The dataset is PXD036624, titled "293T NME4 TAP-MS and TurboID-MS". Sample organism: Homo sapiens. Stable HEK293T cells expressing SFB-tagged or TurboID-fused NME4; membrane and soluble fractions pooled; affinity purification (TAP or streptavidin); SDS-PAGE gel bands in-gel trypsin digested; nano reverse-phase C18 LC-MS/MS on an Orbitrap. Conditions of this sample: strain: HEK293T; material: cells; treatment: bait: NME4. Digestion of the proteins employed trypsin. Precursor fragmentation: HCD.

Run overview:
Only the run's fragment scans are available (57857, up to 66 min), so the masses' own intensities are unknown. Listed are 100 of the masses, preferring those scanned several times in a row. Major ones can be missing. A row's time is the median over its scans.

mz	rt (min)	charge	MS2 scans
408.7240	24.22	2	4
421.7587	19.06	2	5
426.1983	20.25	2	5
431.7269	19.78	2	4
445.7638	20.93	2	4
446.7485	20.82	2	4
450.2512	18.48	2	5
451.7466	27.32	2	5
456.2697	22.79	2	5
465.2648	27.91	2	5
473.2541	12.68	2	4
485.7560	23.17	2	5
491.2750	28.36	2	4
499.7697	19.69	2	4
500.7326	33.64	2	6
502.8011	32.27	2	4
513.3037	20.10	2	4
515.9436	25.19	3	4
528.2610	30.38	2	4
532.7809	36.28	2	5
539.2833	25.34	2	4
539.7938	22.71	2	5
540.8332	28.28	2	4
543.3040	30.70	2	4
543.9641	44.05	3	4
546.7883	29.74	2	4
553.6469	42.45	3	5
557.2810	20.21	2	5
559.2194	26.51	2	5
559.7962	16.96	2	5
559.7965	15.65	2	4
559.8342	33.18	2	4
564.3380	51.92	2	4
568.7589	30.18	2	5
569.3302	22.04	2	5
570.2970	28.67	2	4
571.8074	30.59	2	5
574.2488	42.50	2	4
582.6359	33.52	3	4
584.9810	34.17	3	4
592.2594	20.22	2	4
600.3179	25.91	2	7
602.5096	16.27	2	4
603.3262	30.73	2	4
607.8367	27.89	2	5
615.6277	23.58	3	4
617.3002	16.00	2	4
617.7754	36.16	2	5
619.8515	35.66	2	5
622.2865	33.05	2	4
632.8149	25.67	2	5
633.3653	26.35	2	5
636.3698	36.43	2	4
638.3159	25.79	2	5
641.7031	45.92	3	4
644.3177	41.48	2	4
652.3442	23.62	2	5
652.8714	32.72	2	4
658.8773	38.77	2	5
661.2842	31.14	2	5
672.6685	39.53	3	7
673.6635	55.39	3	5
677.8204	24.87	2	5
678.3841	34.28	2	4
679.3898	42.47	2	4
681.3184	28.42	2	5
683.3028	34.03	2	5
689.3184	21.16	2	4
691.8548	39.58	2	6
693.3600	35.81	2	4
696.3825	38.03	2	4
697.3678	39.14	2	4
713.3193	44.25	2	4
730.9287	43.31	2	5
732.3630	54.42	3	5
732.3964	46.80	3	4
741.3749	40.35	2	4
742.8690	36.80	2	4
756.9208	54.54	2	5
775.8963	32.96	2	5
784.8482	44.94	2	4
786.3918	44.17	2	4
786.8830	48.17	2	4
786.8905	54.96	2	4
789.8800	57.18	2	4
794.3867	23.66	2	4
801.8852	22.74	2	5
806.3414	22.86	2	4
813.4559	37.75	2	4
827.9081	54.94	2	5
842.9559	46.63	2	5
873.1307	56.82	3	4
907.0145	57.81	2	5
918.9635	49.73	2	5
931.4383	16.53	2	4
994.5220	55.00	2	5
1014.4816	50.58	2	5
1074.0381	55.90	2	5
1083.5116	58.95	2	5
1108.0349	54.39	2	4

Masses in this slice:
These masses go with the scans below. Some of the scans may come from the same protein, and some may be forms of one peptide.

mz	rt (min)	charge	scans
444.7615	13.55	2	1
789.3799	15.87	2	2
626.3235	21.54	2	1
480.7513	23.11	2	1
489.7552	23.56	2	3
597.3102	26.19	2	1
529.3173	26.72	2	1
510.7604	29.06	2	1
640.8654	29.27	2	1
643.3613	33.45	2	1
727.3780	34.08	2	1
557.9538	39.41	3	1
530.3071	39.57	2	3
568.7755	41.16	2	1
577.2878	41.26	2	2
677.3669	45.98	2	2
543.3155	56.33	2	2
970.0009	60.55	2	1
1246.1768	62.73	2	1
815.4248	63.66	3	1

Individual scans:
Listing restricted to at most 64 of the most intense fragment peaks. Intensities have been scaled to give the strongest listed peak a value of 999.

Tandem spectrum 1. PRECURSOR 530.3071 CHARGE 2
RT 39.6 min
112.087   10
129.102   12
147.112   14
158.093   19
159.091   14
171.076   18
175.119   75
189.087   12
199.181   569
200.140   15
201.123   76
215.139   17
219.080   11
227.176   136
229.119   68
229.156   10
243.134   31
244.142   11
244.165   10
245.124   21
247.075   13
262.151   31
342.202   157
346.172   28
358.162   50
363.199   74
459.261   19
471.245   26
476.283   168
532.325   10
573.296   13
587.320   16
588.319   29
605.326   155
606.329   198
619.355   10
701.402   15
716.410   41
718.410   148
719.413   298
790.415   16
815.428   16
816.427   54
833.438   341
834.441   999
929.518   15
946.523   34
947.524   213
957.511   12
Identified fragments: 175.119 is y1 +R; 262.151 is y2 +S; 363.199 is y3 +T; 476.283 is y4 +L; 605.326 is y5 +E; 718.410 is y6 +L; 833.438 is y7 +D; 946.523 is y8 +L; 227.176 is b2 +LL; 342.202 is b3 +D; 158.093 is y1-NH3; 244.142 is y2-H2O; 245.124 is y2-NH3; 346.172 is y3-NH3; 459.261 is y4-NH3; 587.320 is y5-H2O; 815.428 is y7-H2O; 199.181 is a2; 171.076 is internal TS-H2O; 189.087 is internal TS; 201.123 is internal LD-CO; 215.139 is internal LT; 229.119 is internal LD; 243.134 is internal LE; 358.162 is internal DLE; 471.245 is internal LDLE; 112.087 is imm(R-NH3)
Best hit: LLDLELTSR 0.99
Source protein: Small ribosomal subunit protein bS1m (MRPS28, Q9Y2Q9)

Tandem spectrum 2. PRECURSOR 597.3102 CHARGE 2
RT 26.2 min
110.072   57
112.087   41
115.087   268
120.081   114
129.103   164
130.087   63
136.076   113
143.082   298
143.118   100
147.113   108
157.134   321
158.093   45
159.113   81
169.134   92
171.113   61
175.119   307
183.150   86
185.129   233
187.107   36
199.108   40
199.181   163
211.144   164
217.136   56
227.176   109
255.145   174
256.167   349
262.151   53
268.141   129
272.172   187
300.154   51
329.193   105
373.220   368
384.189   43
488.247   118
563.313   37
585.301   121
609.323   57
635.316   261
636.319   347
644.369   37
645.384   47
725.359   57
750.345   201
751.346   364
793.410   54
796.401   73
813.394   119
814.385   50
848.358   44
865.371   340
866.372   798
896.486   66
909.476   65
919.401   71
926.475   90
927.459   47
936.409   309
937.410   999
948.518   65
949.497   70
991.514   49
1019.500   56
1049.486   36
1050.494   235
Identified fragments: 175.119 is y1 +R; 488.247 is y4 +SPE; 585.301 is y5 +P; 813.394 is y7 +PM; 926.475 is y8 +L; 268.141 is b2 +[Gln->pyro-Glu]-QR; 609.323 is b5 +LPM; 793.410 is b7 +PS; 1019.500 is b9 +PE; 158.093 is y1-NH3; 384.189 is y3-NH3; 112.087 is imm(R-NH3)
Best hit: [Gln->pyro-Glu]-QRLPMPSPER 0.90
Source protein: Large ribosomal subunit protein uL29m (MRPL47, Q9HD33)
Looks chimeric with: AALADDFDTPR (2+, m/z 596.28): 143.082 is b2; 256.167 is b3; 272.172 is y2; 373.220 is y3; 635.316 is y5; 750.345 is y6; 865.371 is y7; 936.409 is y8; 1049.486 is y9

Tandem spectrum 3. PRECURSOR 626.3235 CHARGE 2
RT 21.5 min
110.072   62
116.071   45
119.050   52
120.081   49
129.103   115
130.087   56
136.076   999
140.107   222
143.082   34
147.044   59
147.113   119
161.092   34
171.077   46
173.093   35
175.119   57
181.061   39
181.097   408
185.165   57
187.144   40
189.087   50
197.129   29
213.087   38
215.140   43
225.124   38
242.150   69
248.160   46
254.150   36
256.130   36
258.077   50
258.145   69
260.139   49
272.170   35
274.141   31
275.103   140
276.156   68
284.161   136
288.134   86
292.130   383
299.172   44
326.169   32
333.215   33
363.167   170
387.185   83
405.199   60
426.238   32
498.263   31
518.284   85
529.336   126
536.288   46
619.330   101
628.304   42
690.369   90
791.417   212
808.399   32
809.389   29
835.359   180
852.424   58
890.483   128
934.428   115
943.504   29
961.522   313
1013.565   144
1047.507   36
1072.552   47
Identified fragments: 147.113 is y1 +K; 852.424 is y7; 258.145 is b3 +SLG; 129.103 is y1-H2O; 130.087 is y1-NH3; 536.288 is y4-H2O; 242.150 is internal LGA; 120.081 is imm(F); 136.076 is imm(Y)
Best hit: SLGAASNPFPYK 0.15; else DPRRTAFMEK with an M+1 precursor 0.10
Another sequence also explains some of the peaks.
Source protein: Zinc finger protein 518B (ZNF518B, Q9C0D4), if the peptide is right

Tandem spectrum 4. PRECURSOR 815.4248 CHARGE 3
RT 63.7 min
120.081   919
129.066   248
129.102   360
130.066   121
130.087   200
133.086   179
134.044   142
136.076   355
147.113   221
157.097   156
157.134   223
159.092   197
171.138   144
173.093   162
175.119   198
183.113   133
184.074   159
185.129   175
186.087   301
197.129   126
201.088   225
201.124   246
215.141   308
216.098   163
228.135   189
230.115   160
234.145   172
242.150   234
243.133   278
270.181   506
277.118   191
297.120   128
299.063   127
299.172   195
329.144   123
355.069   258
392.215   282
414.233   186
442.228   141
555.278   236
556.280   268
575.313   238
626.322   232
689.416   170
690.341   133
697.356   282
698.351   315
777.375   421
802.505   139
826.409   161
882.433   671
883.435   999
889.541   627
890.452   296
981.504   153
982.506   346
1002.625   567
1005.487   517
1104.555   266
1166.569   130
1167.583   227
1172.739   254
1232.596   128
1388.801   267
Identified fragments: 175.119 is y1 +R; 575.313 is y5; 690.341 is y6 +D; 777.375 is y7 +S; 890.452 is y8 +I; 1005.487 is y9 +D; 1104.555 is y10 +V; 185.129 is b2 +AI; 299.172 is b3 +N; 157.134 is a2
Best hit: AINVDLQSDAALQVDISDALSER with an M+1 precursor 0.90
Source protein: Sorting nexin-6 (SNX6, Q9UNH7)

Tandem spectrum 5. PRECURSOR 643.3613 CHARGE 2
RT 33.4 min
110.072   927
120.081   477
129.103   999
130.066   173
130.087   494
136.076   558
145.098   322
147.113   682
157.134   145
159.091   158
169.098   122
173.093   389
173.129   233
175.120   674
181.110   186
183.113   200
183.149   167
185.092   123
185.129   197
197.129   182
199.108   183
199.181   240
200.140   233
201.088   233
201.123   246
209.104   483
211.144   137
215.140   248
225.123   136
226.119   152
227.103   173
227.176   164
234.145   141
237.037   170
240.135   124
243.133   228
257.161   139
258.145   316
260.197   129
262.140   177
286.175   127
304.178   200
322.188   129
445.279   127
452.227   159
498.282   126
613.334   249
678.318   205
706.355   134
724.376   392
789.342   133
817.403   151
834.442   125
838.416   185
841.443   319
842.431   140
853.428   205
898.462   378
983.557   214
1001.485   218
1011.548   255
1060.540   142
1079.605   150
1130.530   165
Identified fragments: 147.113 is y1 +K; 445.279 is y4 +GLQ; 613.334 is b5; 841.443 is b7 +ID; 898.462 is b8 +G; 1011.548 is b9 +L; 129.103 is y1-H2O; 130.087 is y1-NH3; 257.161 is y2-H2O; 258.145 is y2-NH3; 983.557 is a9
Best hit: RLDLDIDGLQK 0.99
Source protein: Centriolar coiled-coil protein of 110 kDa (CCP110, O43303)

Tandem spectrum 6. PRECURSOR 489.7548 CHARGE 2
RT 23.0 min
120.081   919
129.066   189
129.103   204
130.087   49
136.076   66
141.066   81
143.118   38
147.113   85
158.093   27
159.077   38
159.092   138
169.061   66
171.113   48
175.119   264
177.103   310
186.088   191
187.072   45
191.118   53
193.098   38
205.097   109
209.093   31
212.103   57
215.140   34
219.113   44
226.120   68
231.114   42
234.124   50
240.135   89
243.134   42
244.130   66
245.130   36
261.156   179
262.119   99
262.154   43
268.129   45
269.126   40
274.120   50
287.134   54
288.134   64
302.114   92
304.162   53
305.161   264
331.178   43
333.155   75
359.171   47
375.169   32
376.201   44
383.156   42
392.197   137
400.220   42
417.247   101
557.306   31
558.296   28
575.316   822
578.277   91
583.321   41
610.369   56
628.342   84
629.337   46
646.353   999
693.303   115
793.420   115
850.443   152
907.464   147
Identified fragments: 175.119 is y1 +R; 304.162 is y2 +E; 417.247 is y3 +L; 575.316 is y5 +SA; 646.353 is y6 +A; 793.420 is y7 +F; 850.443 is y8 +G; 907.464 is y9 +G; 129.066 is b2 +AG; 186.088 is b3 +G; 333.155 is b4 +F; 287.134 is y2-NH3; 400.220 is y3-NH3; 557.306 is y5-H2O; 628.342 is y6-H2O; 158.093 is a3; 305.161 is a4; 141.066 is internal AS-H2O; 159.077 is internal AS; 177.103 is internal GF-CO; 191.118 is internal FA-CO; 205.097 is internal GF; 215.140 is internal LE-CO; 219.113 is internal FA; 243.134 is internal LE; 262.119 is internal GGF; 120.081 is imm(F)
Best hit: AGGFASALER 0.99
Source protein: Small ribosomal subunit protein bS1m (MRPS28, Q9Y2Q9)

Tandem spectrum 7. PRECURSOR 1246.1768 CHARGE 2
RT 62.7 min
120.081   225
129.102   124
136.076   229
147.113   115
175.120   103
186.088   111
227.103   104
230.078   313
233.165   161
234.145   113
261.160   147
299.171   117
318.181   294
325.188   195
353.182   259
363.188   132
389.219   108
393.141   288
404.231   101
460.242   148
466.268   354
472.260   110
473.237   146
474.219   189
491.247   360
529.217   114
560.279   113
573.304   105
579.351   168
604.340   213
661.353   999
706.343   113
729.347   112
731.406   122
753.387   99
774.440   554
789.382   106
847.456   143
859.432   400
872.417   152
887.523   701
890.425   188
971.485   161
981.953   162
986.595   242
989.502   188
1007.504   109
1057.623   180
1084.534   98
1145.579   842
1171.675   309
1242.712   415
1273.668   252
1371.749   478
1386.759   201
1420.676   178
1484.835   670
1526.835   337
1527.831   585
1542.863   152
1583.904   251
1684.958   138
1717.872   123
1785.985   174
Identified fragments: 147.113 is y1 +K; 234.145 is y2 +S; 363.188 is y3 +E; 491.247 is y4 +Q; 661.353 is y6 +GI; 774.440 is y7 +L; 887.523 is y8 +L; 986.595 is y9 +V; 1057.623 is y10 +A; 1171.675 is y11 +N; 1242.712 is y12 +A; 1371.749 is y13 +E; 1484.835 is y14 +L; 1583.904 is y15 +V; 1684.958 is y16 +T; 1785.985 is y17 +T; 261.160 is b2 +FL; 318.181 is b3 +G; 389.219 is b4 +A; 706.343 is b7 +TTD; 1007.504 is b10 +TTV; 129.102 is y1-H2O; 473.237 is y4-H2O; 474.219 is y4-NH3; 472.260 is b5-H2O; 573.304 is b6-H2O; 789.382 is b8-H2O; 890.425 is b9-H2O; 989.502 is b10-H2O; 233.165 is a2; 186.088 is internal AN; 299.171 is internal GIQ; 120.081 is imm(F)
Best hit: FLGATTDTTVLEANAVLLGIQESK 0.90
Source protein: Small ribosomal subunit protein bS1m (MRPS28, Q9Y2Q9)

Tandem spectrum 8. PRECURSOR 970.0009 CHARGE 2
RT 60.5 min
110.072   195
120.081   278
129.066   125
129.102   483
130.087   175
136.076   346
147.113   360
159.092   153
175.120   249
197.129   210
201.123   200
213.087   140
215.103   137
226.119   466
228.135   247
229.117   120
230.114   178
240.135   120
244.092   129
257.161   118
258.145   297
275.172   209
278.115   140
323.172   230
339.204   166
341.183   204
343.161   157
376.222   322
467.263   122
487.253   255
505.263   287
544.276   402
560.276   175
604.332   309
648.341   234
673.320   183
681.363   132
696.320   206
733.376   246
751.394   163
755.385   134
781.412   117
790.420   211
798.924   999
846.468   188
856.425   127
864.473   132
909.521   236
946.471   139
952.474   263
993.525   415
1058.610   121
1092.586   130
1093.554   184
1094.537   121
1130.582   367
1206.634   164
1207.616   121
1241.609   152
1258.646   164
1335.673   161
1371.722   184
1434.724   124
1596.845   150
Identified fragments: 147.113 is y1 +K; 275.172 is y2 +Q; 376.222 is y3 +T; 505.263 is y4 +E; 604.332 is y5 +V; 733.376 is y6 +E; 846.468 is y7 +I; 993.525 is y8 +F; 1130.582 is y9 +H; 1258.646 is y10 +Q; 1371.722 is y11 +L; 1596.845 is y13 +PQ; 798.924 is y13(2+); 856.425 is y14(2+) +D; 129.066 is b2 +GA; 228.135 is b3 +V; 343.161 is b4 +D; 681.363 is b7 +PQL; 946.471 is b9 +QH; 1093.554 is b10 +F; 1206.634 is b11 +I; 1335.673 is b12 +E; 1434.724 is b13 +V; 129.102 is y1-H2O; 130.087 is y1-NH3; 257.161 is y2-H2O; 258.145 is y2-NH3; 487.253 is y4-H2O; 1241.609 is y10-NH3; 790.420 is y13-NH3(2+); 201.123 is internal EV-CO; 213.087 is internal DP; 215.103 is internal VD; 226.119 is internal PQ; 229.117 is internal EV; 230.114 is internal TQ; 339.204 is internal PQL; 467.263 is internal PQLQ; 751.394 is internal PQLQHF; 110.072 is imm(H); 120.081 is imm(F)
Best hit: GAVDPQLQHFIEVETQK 0.99
Source protein: Mitochondrial import inner membrane translocase subunit Tim8 A (TIMM8A, O60220)

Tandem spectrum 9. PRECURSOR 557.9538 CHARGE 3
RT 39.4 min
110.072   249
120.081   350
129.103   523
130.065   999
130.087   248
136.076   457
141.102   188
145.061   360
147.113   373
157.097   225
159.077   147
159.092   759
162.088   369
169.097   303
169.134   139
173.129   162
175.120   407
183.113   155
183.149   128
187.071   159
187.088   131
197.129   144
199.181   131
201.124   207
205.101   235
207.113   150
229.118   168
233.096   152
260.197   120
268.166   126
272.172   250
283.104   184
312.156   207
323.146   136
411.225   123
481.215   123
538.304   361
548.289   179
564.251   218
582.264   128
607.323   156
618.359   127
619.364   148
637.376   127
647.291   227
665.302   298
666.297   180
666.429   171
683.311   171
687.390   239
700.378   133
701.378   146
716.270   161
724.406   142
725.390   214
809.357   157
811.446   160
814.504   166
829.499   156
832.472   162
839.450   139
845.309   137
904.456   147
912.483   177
Identified fragments: 175.120 is y1 +R; 538.304 is y4 +YLS; 637.376 is y5 +V; 724.406 is y6 +S; 811.446 is y7 +S; 912.483 is y8 +T; 233.096 is b2 +TM; 564.251 is b5 +YPA; 619.364 is y5-H2O; 205.101 is a2; 136.076 is imm(Y)
Best hit: TMYPAPVTSSVYLSR 0.99
Source protein: Elongator complex protein 1 (ELP1, O95163)

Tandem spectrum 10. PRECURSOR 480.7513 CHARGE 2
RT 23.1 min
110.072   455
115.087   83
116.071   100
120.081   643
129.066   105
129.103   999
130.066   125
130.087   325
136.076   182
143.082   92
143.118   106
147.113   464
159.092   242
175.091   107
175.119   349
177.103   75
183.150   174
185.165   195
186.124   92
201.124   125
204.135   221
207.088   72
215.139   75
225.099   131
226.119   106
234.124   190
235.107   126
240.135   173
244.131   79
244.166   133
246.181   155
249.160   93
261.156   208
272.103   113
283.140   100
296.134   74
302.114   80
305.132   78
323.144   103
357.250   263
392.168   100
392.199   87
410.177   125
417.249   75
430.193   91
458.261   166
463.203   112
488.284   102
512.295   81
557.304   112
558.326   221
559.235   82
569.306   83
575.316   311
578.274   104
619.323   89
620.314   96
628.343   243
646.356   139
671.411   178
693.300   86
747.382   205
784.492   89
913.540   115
Identified fragments: none made
Best hit: no reliable match

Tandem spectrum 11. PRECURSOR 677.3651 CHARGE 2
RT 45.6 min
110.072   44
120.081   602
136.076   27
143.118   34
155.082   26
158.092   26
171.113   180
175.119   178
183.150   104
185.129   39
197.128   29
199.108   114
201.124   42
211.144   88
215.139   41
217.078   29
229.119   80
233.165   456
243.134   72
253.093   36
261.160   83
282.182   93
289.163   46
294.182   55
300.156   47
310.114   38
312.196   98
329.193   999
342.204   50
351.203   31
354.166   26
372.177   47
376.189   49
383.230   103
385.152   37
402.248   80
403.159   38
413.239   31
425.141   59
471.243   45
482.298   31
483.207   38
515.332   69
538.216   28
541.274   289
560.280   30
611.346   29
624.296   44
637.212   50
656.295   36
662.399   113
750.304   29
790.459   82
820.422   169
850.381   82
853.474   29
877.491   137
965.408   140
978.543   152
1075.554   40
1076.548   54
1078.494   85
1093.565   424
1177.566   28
Identified fragments: 175.119 is y1 +R; 289.163 is y2 +N; 402.248 is y3 +L; 515.332 is y4 +I; 662.399 is y5 +F; 790.459 is y6 +Q; 877.491 is y7 +S; 978.543 is y8 +T; 1093.565 is y9 +D; 261.160 is b2 +FI; 376.189 is b3 +D; 158.092 is y1-NH3; 1075.554 is y9-H2O; 1076.548 is y9-NH3; 233.165 is a2; 120.081 is imm(F)
Best hit: FIDTSQFILNR 0.99
Source protein: Mitochondrial import inner membrane translocase subunit Tim8 A (TIMM8A, O60220)
Looks chimeric with: TPLAVELEVLDGHDPDPGR (3+, m/z 677.35): 199.108 is b2; 329.193 is y3; 383.230 is b4; 482.298 is b5; 541.274 is y5; 611.346 is b6; 850.381 is y8; 853.474 is b8; 965.408 is y9; 1078.494 is y10; 1177.566 is y11

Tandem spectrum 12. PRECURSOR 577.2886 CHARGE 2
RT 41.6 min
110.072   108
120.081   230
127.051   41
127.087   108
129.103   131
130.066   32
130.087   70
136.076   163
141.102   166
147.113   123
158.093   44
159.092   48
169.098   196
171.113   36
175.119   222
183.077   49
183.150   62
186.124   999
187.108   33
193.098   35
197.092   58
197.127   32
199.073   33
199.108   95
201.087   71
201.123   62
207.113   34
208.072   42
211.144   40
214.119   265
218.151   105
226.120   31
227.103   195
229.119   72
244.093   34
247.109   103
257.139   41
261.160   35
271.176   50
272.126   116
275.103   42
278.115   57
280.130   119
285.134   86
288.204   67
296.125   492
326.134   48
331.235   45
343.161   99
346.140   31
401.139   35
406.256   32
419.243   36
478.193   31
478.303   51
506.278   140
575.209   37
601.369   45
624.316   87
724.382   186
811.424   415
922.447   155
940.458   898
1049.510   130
Identified fragments: 175.119 is y1 +R; 288.204 is y2 +L; 419.243 is y3 +M; 506.278 is y4 +S; 724.382 is y6 +FA; 940.458 is y8 +ES; 214.119 is b2 +NV; 343.161 is b3 +E; 158.093 is y1-NH3; 271.176 is y2-NH3; 922.447 is y8-H2O; 197.092 is b2-NH3; 326.134 is b3-NH3; 186.124 is a2; 201.123 is internal VE-CO; 229.119 is internal VE; 120.081 is imm(F)
Best hit: NVESFASMLR 0.99
Source protein: Small ribosomal subunit protein bS1m (MRPS28, Q9Y2Q9)

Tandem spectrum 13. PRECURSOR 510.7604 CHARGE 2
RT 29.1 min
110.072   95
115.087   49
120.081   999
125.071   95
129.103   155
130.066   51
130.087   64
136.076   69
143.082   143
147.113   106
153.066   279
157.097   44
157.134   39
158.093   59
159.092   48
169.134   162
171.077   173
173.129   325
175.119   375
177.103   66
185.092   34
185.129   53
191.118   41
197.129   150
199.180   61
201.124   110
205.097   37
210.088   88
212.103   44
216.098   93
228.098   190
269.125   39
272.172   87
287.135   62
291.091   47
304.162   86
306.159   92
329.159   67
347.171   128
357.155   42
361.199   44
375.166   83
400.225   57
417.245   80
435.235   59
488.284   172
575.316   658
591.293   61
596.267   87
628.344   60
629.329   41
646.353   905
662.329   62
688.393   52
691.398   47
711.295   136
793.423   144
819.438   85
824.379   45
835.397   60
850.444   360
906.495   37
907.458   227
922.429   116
Against scan 6, this peptide measures about 42.01 Da heavier. Shared peaks include that scan's y1, y2, y3, y5, y6, y7, y8 and y9. Shifted by that mass: that scan's b2 to 171.077, b3 to 228.098, b4 to 375.166.
Identified fragments: 175.119 is y1 +R; 304.162 is y2 +E; 417.245 is y3 +L; 488.284 is y4 +A; 575.316 is y5 +S; 646.353 is y6 +A; 793.423 is y7 +F; 850.444 is y8 +G; 907.458 is y9 +G; 171.077 is b2 +[Acetyl]-AG; 228.098 is b3 +G; 375.166 is b4 +F; 158.093 is y1-NH3; 287.135 is y2-NH3; 628.344 is y6-H2O; 629.329 is y6-NH3; 153.066 is b2-H2O; 210.088 is b3-H2O; 357.155 is b4-H2O; 143.082 is a2; 347.171 is a4; 157.134 is internal AL-CO; 177.103 is internal GF-CO; 185.129 is internal AL; 205.097 is internal GF; 120.081 is imm(F)
Best hit: [Acetyl]-AGGFASALER 0.80
Source protein: Small ribosomal subunit protein bS1m (MRPS28, Q9Y2Q9), if the peptide is right

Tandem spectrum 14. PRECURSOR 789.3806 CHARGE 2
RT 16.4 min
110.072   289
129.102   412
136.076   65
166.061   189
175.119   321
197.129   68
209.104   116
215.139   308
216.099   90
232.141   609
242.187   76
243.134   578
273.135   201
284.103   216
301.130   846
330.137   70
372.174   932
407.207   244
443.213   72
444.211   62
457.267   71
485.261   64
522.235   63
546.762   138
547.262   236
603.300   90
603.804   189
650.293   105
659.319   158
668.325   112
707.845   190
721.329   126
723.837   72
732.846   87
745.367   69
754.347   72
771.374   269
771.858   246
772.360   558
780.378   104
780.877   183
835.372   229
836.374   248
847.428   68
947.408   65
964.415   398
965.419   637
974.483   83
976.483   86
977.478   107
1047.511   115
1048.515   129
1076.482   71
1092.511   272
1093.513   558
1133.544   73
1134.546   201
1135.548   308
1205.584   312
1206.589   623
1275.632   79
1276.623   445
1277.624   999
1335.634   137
Identified fragments: none made
Best hit: not identified

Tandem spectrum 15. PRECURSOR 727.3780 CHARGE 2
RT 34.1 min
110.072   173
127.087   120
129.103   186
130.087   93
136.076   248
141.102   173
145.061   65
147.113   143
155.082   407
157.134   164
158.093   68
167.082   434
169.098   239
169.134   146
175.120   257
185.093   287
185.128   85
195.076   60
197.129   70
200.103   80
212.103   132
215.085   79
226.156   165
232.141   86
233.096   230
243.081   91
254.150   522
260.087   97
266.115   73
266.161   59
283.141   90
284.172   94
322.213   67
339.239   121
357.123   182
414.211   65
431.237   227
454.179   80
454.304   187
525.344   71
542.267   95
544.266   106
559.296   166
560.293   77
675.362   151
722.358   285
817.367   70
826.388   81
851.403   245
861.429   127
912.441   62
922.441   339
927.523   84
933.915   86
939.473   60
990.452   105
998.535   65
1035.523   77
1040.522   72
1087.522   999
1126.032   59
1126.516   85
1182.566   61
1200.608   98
Identified fragments: 175.120 is y1 +R; 675.362 is y5; 861.429 is y7 +AD; 1087.522 is y9 +PE; 544.266 is y9(2+); 1200.608 is y10 +L; 155.082 is b2 +GP; 254.150 is b3 +V; 1035.523 is b10; 158.093 is y1-NH3; 127.087 is a2; 226.156 is a3
Best hit: GPVLPEADQQMLR 0.99
Source protein: Autophagy-related protein 2 homolog B (ATG2B, Q96BY7)

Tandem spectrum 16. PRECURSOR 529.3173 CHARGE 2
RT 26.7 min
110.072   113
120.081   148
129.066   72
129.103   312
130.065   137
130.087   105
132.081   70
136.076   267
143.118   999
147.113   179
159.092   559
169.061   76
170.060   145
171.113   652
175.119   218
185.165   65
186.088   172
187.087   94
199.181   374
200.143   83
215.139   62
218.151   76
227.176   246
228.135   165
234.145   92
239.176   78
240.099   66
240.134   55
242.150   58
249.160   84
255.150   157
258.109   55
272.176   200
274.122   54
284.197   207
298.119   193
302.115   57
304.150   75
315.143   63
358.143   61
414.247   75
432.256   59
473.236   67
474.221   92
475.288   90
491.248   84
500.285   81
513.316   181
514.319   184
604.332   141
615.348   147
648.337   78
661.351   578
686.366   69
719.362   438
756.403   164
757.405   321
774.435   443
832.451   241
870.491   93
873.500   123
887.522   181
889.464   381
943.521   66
Relative to scan 7, this peptide measures about 1433.72 Da lighter. Recurring here: scan 7's y1, y2, y4, y6, y7 and y8.
Identified fragments: 147.113 is y1 +K; 234.145 is y2 +S; 491.248 is y4 +QE; 604.332 is y5 +I; 661.351 is y6 +G; 774.435 is y7 +L; 887.522 is y8 +L; 171.113 is b2 +AV; 284.197 is b3 +L; 129.103 is y1-H2O; 130.087 is y1-NH3; 473.236 is y4-H2O; 474.221 is y4-NH3; 757.405 is y7-NH3; 870.491 is y8-NH3; 143.118 is a2
Best hit: AVLLGIQESK 0.99
Source protein: Small ribosomal subunit protein bS1m (MRPS28, Q9Y2Q9)

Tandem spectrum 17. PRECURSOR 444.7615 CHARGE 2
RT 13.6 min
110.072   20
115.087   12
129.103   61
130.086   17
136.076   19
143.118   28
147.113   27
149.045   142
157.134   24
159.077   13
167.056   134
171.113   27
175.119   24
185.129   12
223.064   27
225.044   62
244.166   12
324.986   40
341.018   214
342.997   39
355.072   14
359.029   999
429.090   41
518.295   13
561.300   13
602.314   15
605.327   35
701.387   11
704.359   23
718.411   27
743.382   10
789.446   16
Identified fragments: 147.113 is y1 +K; 518.295 is y5; 605.327 is y6 +S; 718.411 is y7 +L; 789.446 is y8 +A; 171.113 is b2 +VA; 129.103 is y1-H2O; 130.086 is y1-NH3; 701.387 is y7-NH3; 143.118 is a2
Best hit: VALSAATQK 0.90
Source protein: Centriolar coiled-coil protein of 110 kDa (CCP110, O43303)

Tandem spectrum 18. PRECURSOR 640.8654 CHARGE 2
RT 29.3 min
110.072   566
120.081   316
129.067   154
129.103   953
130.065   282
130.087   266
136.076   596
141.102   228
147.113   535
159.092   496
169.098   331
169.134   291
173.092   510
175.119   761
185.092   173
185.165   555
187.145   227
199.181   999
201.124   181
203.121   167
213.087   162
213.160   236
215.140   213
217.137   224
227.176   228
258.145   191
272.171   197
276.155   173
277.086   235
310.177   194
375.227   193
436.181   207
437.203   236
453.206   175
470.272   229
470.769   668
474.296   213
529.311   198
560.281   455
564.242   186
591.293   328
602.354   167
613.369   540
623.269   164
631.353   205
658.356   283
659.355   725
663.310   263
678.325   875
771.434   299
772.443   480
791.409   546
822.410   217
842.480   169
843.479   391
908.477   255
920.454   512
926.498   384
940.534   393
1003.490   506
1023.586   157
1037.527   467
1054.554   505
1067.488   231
Identified fragments: 147.113 is y1 +K; 276.155 is y2 +E; 375.227 is y3 +V; 474.296 is y4 +V; 602.354 is y5 +Q; 926.498 is y9; 1054.554 is y10 +Q; 227.176 is b2 +IL; 129.103 is y1-H2O; 130.087 is y1-NH3; 258.145 is y2-H2O; 908.477 is y9-H2O; 1037.527 is y10-NH3; 199.181 is a2
Best hit: ILQD[Dehydrated]GGLQVVEK 0.80
Source protein: D-3-phosphoglycerate dehydrogenase (PHGDH, O43175), if the peptide is right

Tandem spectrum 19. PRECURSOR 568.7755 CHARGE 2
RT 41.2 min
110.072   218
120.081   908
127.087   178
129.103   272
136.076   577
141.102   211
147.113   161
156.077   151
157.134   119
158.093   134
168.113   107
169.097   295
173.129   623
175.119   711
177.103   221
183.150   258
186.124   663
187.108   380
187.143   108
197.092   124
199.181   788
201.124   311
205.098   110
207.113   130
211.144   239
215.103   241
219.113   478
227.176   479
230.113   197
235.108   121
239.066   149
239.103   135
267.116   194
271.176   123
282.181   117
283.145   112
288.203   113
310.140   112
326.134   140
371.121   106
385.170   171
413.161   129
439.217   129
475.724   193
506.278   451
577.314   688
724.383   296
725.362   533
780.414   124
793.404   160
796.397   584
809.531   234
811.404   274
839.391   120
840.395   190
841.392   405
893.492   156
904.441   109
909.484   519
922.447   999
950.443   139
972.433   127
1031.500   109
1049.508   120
Against scan 12, this peptide measures about 17.03 Da lighter. Shared peaks include that scan's y1, y2, y4 and y6. Shifted by that mass: scan 12's b2 to 197.092, b3 to 326.134.
Identified fragments: 175.119 is y1 +R; 288.203 is y2 +L; 506.278 is y4 +SM; 577.314 is y5 +A; 724.383 is y6 +F; 811.404 is y7 +S; 197.092 is b2 +N[Ammonia-loss]V; 326.134 is b3 +E; 158.093 is y1-NH3; 271.176 is y2-NH3; 793.404 is y7-H2O; 922.447 is y8-H2O; 169.097 is a2; 120.081 is imm(F)
Best hit: N[Ammonia-loss]VESFASMLR 0.75
Source protein: Small ribosomal subunit protein bS1m (MRPS28, Q9Y2Q9), if the peptide is right

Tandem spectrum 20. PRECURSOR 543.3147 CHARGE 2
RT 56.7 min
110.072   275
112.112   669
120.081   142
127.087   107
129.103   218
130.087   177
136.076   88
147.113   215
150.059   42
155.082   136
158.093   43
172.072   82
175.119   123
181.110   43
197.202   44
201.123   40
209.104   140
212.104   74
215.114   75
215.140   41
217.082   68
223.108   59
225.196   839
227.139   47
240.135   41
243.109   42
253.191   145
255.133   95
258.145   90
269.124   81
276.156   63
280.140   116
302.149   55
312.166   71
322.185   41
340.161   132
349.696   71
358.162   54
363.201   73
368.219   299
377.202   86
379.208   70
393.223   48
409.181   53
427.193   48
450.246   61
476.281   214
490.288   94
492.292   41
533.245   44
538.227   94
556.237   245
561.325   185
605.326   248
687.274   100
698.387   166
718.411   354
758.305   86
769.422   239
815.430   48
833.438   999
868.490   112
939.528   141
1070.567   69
Compared with scan 1, this peptide measures about 26.02 Da heavier. Recurring here: that scan's y1, y3, y4, y5, y6 and y7. Shifted by that mass: scan 1's b2 to 253.191, b3 to 368.219.
Identified fragments: 175.119 is y1 +R; 363.201 is y3 +TS; 476.281 is y4 +L; 605.326 is y5 +E; 718.411 is y6 +L; 833.438 is y7 +D; 253.191 is b2 +[Delta:H(2)C(2)]-LL; 368.219 is b3 +D; 158.093 is y1-NH3; 815.430 is y7-H2O; 112.112 is a1; 225.196 is a2; 215.140 is internal LT; 358.162 is internal DLE
Best hit: [Delta:H(2)C(2)]-LLDLELTSR 0.80
Source protein: Small ribosomal subunit protein bS1m (MRPS28, Q9Y2Q9), if the peptide is right

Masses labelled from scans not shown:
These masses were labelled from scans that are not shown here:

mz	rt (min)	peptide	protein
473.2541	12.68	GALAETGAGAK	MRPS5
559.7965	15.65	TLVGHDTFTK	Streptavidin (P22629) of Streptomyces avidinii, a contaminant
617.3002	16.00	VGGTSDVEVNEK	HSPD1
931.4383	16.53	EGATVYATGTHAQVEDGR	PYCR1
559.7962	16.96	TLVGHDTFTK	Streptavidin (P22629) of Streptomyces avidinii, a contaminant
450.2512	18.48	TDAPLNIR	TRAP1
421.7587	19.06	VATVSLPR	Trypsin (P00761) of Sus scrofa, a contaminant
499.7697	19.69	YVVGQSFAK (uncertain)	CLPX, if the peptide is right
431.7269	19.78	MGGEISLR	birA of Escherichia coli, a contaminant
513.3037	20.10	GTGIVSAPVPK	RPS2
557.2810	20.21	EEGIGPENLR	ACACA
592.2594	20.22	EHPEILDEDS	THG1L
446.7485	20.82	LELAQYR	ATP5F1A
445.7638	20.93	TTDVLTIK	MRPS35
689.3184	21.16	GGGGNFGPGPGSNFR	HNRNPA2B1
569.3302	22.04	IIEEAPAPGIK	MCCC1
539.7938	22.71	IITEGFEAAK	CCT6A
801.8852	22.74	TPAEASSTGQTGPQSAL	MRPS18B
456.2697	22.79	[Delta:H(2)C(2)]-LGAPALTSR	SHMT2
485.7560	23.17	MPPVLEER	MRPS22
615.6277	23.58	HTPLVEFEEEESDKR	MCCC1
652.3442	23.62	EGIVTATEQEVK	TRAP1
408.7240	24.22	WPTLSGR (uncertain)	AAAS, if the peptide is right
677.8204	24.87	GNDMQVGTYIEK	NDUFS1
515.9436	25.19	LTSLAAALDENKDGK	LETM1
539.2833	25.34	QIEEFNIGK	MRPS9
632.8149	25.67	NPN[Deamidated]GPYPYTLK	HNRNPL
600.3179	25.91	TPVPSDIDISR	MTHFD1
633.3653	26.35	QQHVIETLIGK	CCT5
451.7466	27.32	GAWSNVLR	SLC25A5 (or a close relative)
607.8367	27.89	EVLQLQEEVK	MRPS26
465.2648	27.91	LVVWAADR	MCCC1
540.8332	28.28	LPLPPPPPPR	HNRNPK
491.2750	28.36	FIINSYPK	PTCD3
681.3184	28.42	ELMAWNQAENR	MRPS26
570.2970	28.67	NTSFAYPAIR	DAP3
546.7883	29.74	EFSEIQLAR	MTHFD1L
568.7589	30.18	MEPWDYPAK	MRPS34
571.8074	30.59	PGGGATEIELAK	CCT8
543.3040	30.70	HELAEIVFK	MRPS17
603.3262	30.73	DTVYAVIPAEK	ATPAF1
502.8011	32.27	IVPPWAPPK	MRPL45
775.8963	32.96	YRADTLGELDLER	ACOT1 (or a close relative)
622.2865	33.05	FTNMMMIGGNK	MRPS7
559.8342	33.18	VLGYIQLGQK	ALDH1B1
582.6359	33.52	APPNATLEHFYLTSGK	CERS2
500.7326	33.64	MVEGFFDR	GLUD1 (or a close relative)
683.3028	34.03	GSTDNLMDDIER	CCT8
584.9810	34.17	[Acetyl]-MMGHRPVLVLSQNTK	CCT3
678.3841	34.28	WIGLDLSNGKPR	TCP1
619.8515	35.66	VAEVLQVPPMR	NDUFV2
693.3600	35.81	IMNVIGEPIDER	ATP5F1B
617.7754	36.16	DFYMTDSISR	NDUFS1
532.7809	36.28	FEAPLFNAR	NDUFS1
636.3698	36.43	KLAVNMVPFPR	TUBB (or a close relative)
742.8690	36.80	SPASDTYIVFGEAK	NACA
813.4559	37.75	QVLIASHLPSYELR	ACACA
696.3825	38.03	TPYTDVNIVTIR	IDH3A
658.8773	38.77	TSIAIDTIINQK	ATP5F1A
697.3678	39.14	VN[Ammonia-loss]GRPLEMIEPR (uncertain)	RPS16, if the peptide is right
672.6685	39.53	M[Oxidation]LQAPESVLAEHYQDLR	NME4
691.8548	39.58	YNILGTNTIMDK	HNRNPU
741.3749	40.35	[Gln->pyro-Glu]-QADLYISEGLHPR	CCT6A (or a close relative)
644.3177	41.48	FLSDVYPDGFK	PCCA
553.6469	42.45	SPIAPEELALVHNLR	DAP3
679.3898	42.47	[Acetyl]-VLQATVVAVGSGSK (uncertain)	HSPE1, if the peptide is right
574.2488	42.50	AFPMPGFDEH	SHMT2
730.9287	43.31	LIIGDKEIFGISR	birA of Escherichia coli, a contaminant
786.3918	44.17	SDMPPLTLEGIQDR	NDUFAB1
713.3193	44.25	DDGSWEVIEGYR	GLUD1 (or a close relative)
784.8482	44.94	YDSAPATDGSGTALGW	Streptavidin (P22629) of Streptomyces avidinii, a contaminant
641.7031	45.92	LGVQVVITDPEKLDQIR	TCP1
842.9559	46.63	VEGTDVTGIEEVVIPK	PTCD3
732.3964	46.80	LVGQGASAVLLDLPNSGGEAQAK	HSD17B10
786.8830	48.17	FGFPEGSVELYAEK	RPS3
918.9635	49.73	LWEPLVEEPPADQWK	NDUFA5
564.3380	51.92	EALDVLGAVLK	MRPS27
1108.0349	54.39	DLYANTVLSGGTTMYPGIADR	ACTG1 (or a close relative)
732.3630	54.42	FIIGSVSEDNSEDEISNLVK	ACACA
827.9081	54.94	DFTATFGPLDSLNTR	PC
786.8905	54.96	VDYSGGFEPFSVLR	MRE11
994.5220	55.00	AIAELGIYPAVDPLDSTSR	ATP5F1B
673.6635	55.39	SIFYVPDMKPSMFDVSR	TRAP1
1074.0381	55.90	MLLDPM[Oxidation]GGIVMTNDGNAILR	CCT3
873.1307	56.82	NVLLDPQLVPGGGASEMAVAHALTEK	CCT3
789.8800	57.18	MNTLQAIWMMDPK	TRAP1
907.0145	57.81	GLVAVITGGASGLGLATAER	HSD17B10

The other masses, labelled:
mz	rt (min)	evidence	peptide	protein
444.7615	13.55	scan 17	VALSAATQK	CCP110
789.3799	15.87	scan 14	no label	-
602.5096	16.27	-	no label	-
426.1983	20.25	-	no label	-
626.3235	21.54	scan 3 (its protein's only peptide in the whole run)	SLGAASNPFPYK (only a guess)	ZNF518B, if the peptide is right (rests on one peptide)
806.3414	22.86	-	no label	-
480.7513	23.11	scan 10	no label	-
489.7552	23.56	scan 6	AGGFASALER	MRPS28
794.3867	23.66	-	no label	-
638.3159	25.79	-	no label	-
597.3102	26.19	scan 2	[Gln->pyro-Glu]-QRLPMPSPER	MRPL47
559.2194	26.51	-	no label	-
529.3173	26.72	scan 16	AVLLGIQESK	MRPS28
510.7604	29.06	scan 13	[Acetyl]-AGGFASALER (uncertain)	MRPS28, if the peptide is right
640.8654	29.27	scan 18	ILQD[Dehydrated]GGLQVVEK (uncertain)	PHGDH, if the peptide is right
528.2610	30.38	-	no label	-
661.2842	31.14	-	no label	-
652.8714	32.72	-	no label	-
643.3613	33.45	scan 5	RLDLDIDGLQK	CCP110
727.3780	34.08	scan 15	GPVLPEADQQMLR	ATG2B
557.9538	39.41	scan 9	TMYPAPVTSSVYLSR	ELP1
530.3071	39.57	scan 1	LLDLELTSR	MRPS28
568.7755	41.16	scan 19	N[Ammonia-loss]VESFASMLR (uncertain)	MRPS28, if the peptide is right
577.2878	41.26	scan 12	NVESFASMLR	MRPS28
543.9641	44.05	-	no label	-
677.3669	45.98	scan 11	FIDTSQFILNR	TIMM8A
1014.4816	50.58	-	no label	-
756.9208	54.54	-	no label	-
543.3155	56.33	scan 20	[Delta:H(2)C(2)]-LLDLELTSR (uncertain)	MRPS28, if the peptide is right
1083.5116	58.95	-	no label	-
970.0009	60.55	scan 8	GAVDPQLQHFIEVETQK	TIMM8A
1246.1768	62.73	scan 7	FLGATTDTTVLEANAVLLGIQESK	MRPS28
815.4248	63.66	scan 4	AINVDLQSDAALQVDISDALSER with an M+1 precursor	SNX6

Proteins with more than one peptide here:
- Scans 1, 6, 7, 12 and 16: 5 peptides of Small ribosomal subunit protein bS1m (MRPS28, Q9Y2Q9). These scans cover residues 49-58, 76-85 and 144-176 of its 187 residues. Scans 13, 19 and 20 may belong here too.
- Scans 5 and 17: 2 peptides of Centriolar coiled-coil protein of 110 kDa (CCP110, O43303). These scans cover residues 587-597 and 909-917 of its 1012 residues.
- Scans 8 and 11: 2 peptides of Mitochondrial import inner membrane translocase subunit Tim8 A (TIMM8A, O60220). These scans cover residues 13-29 and 70-80 of its 97 residues.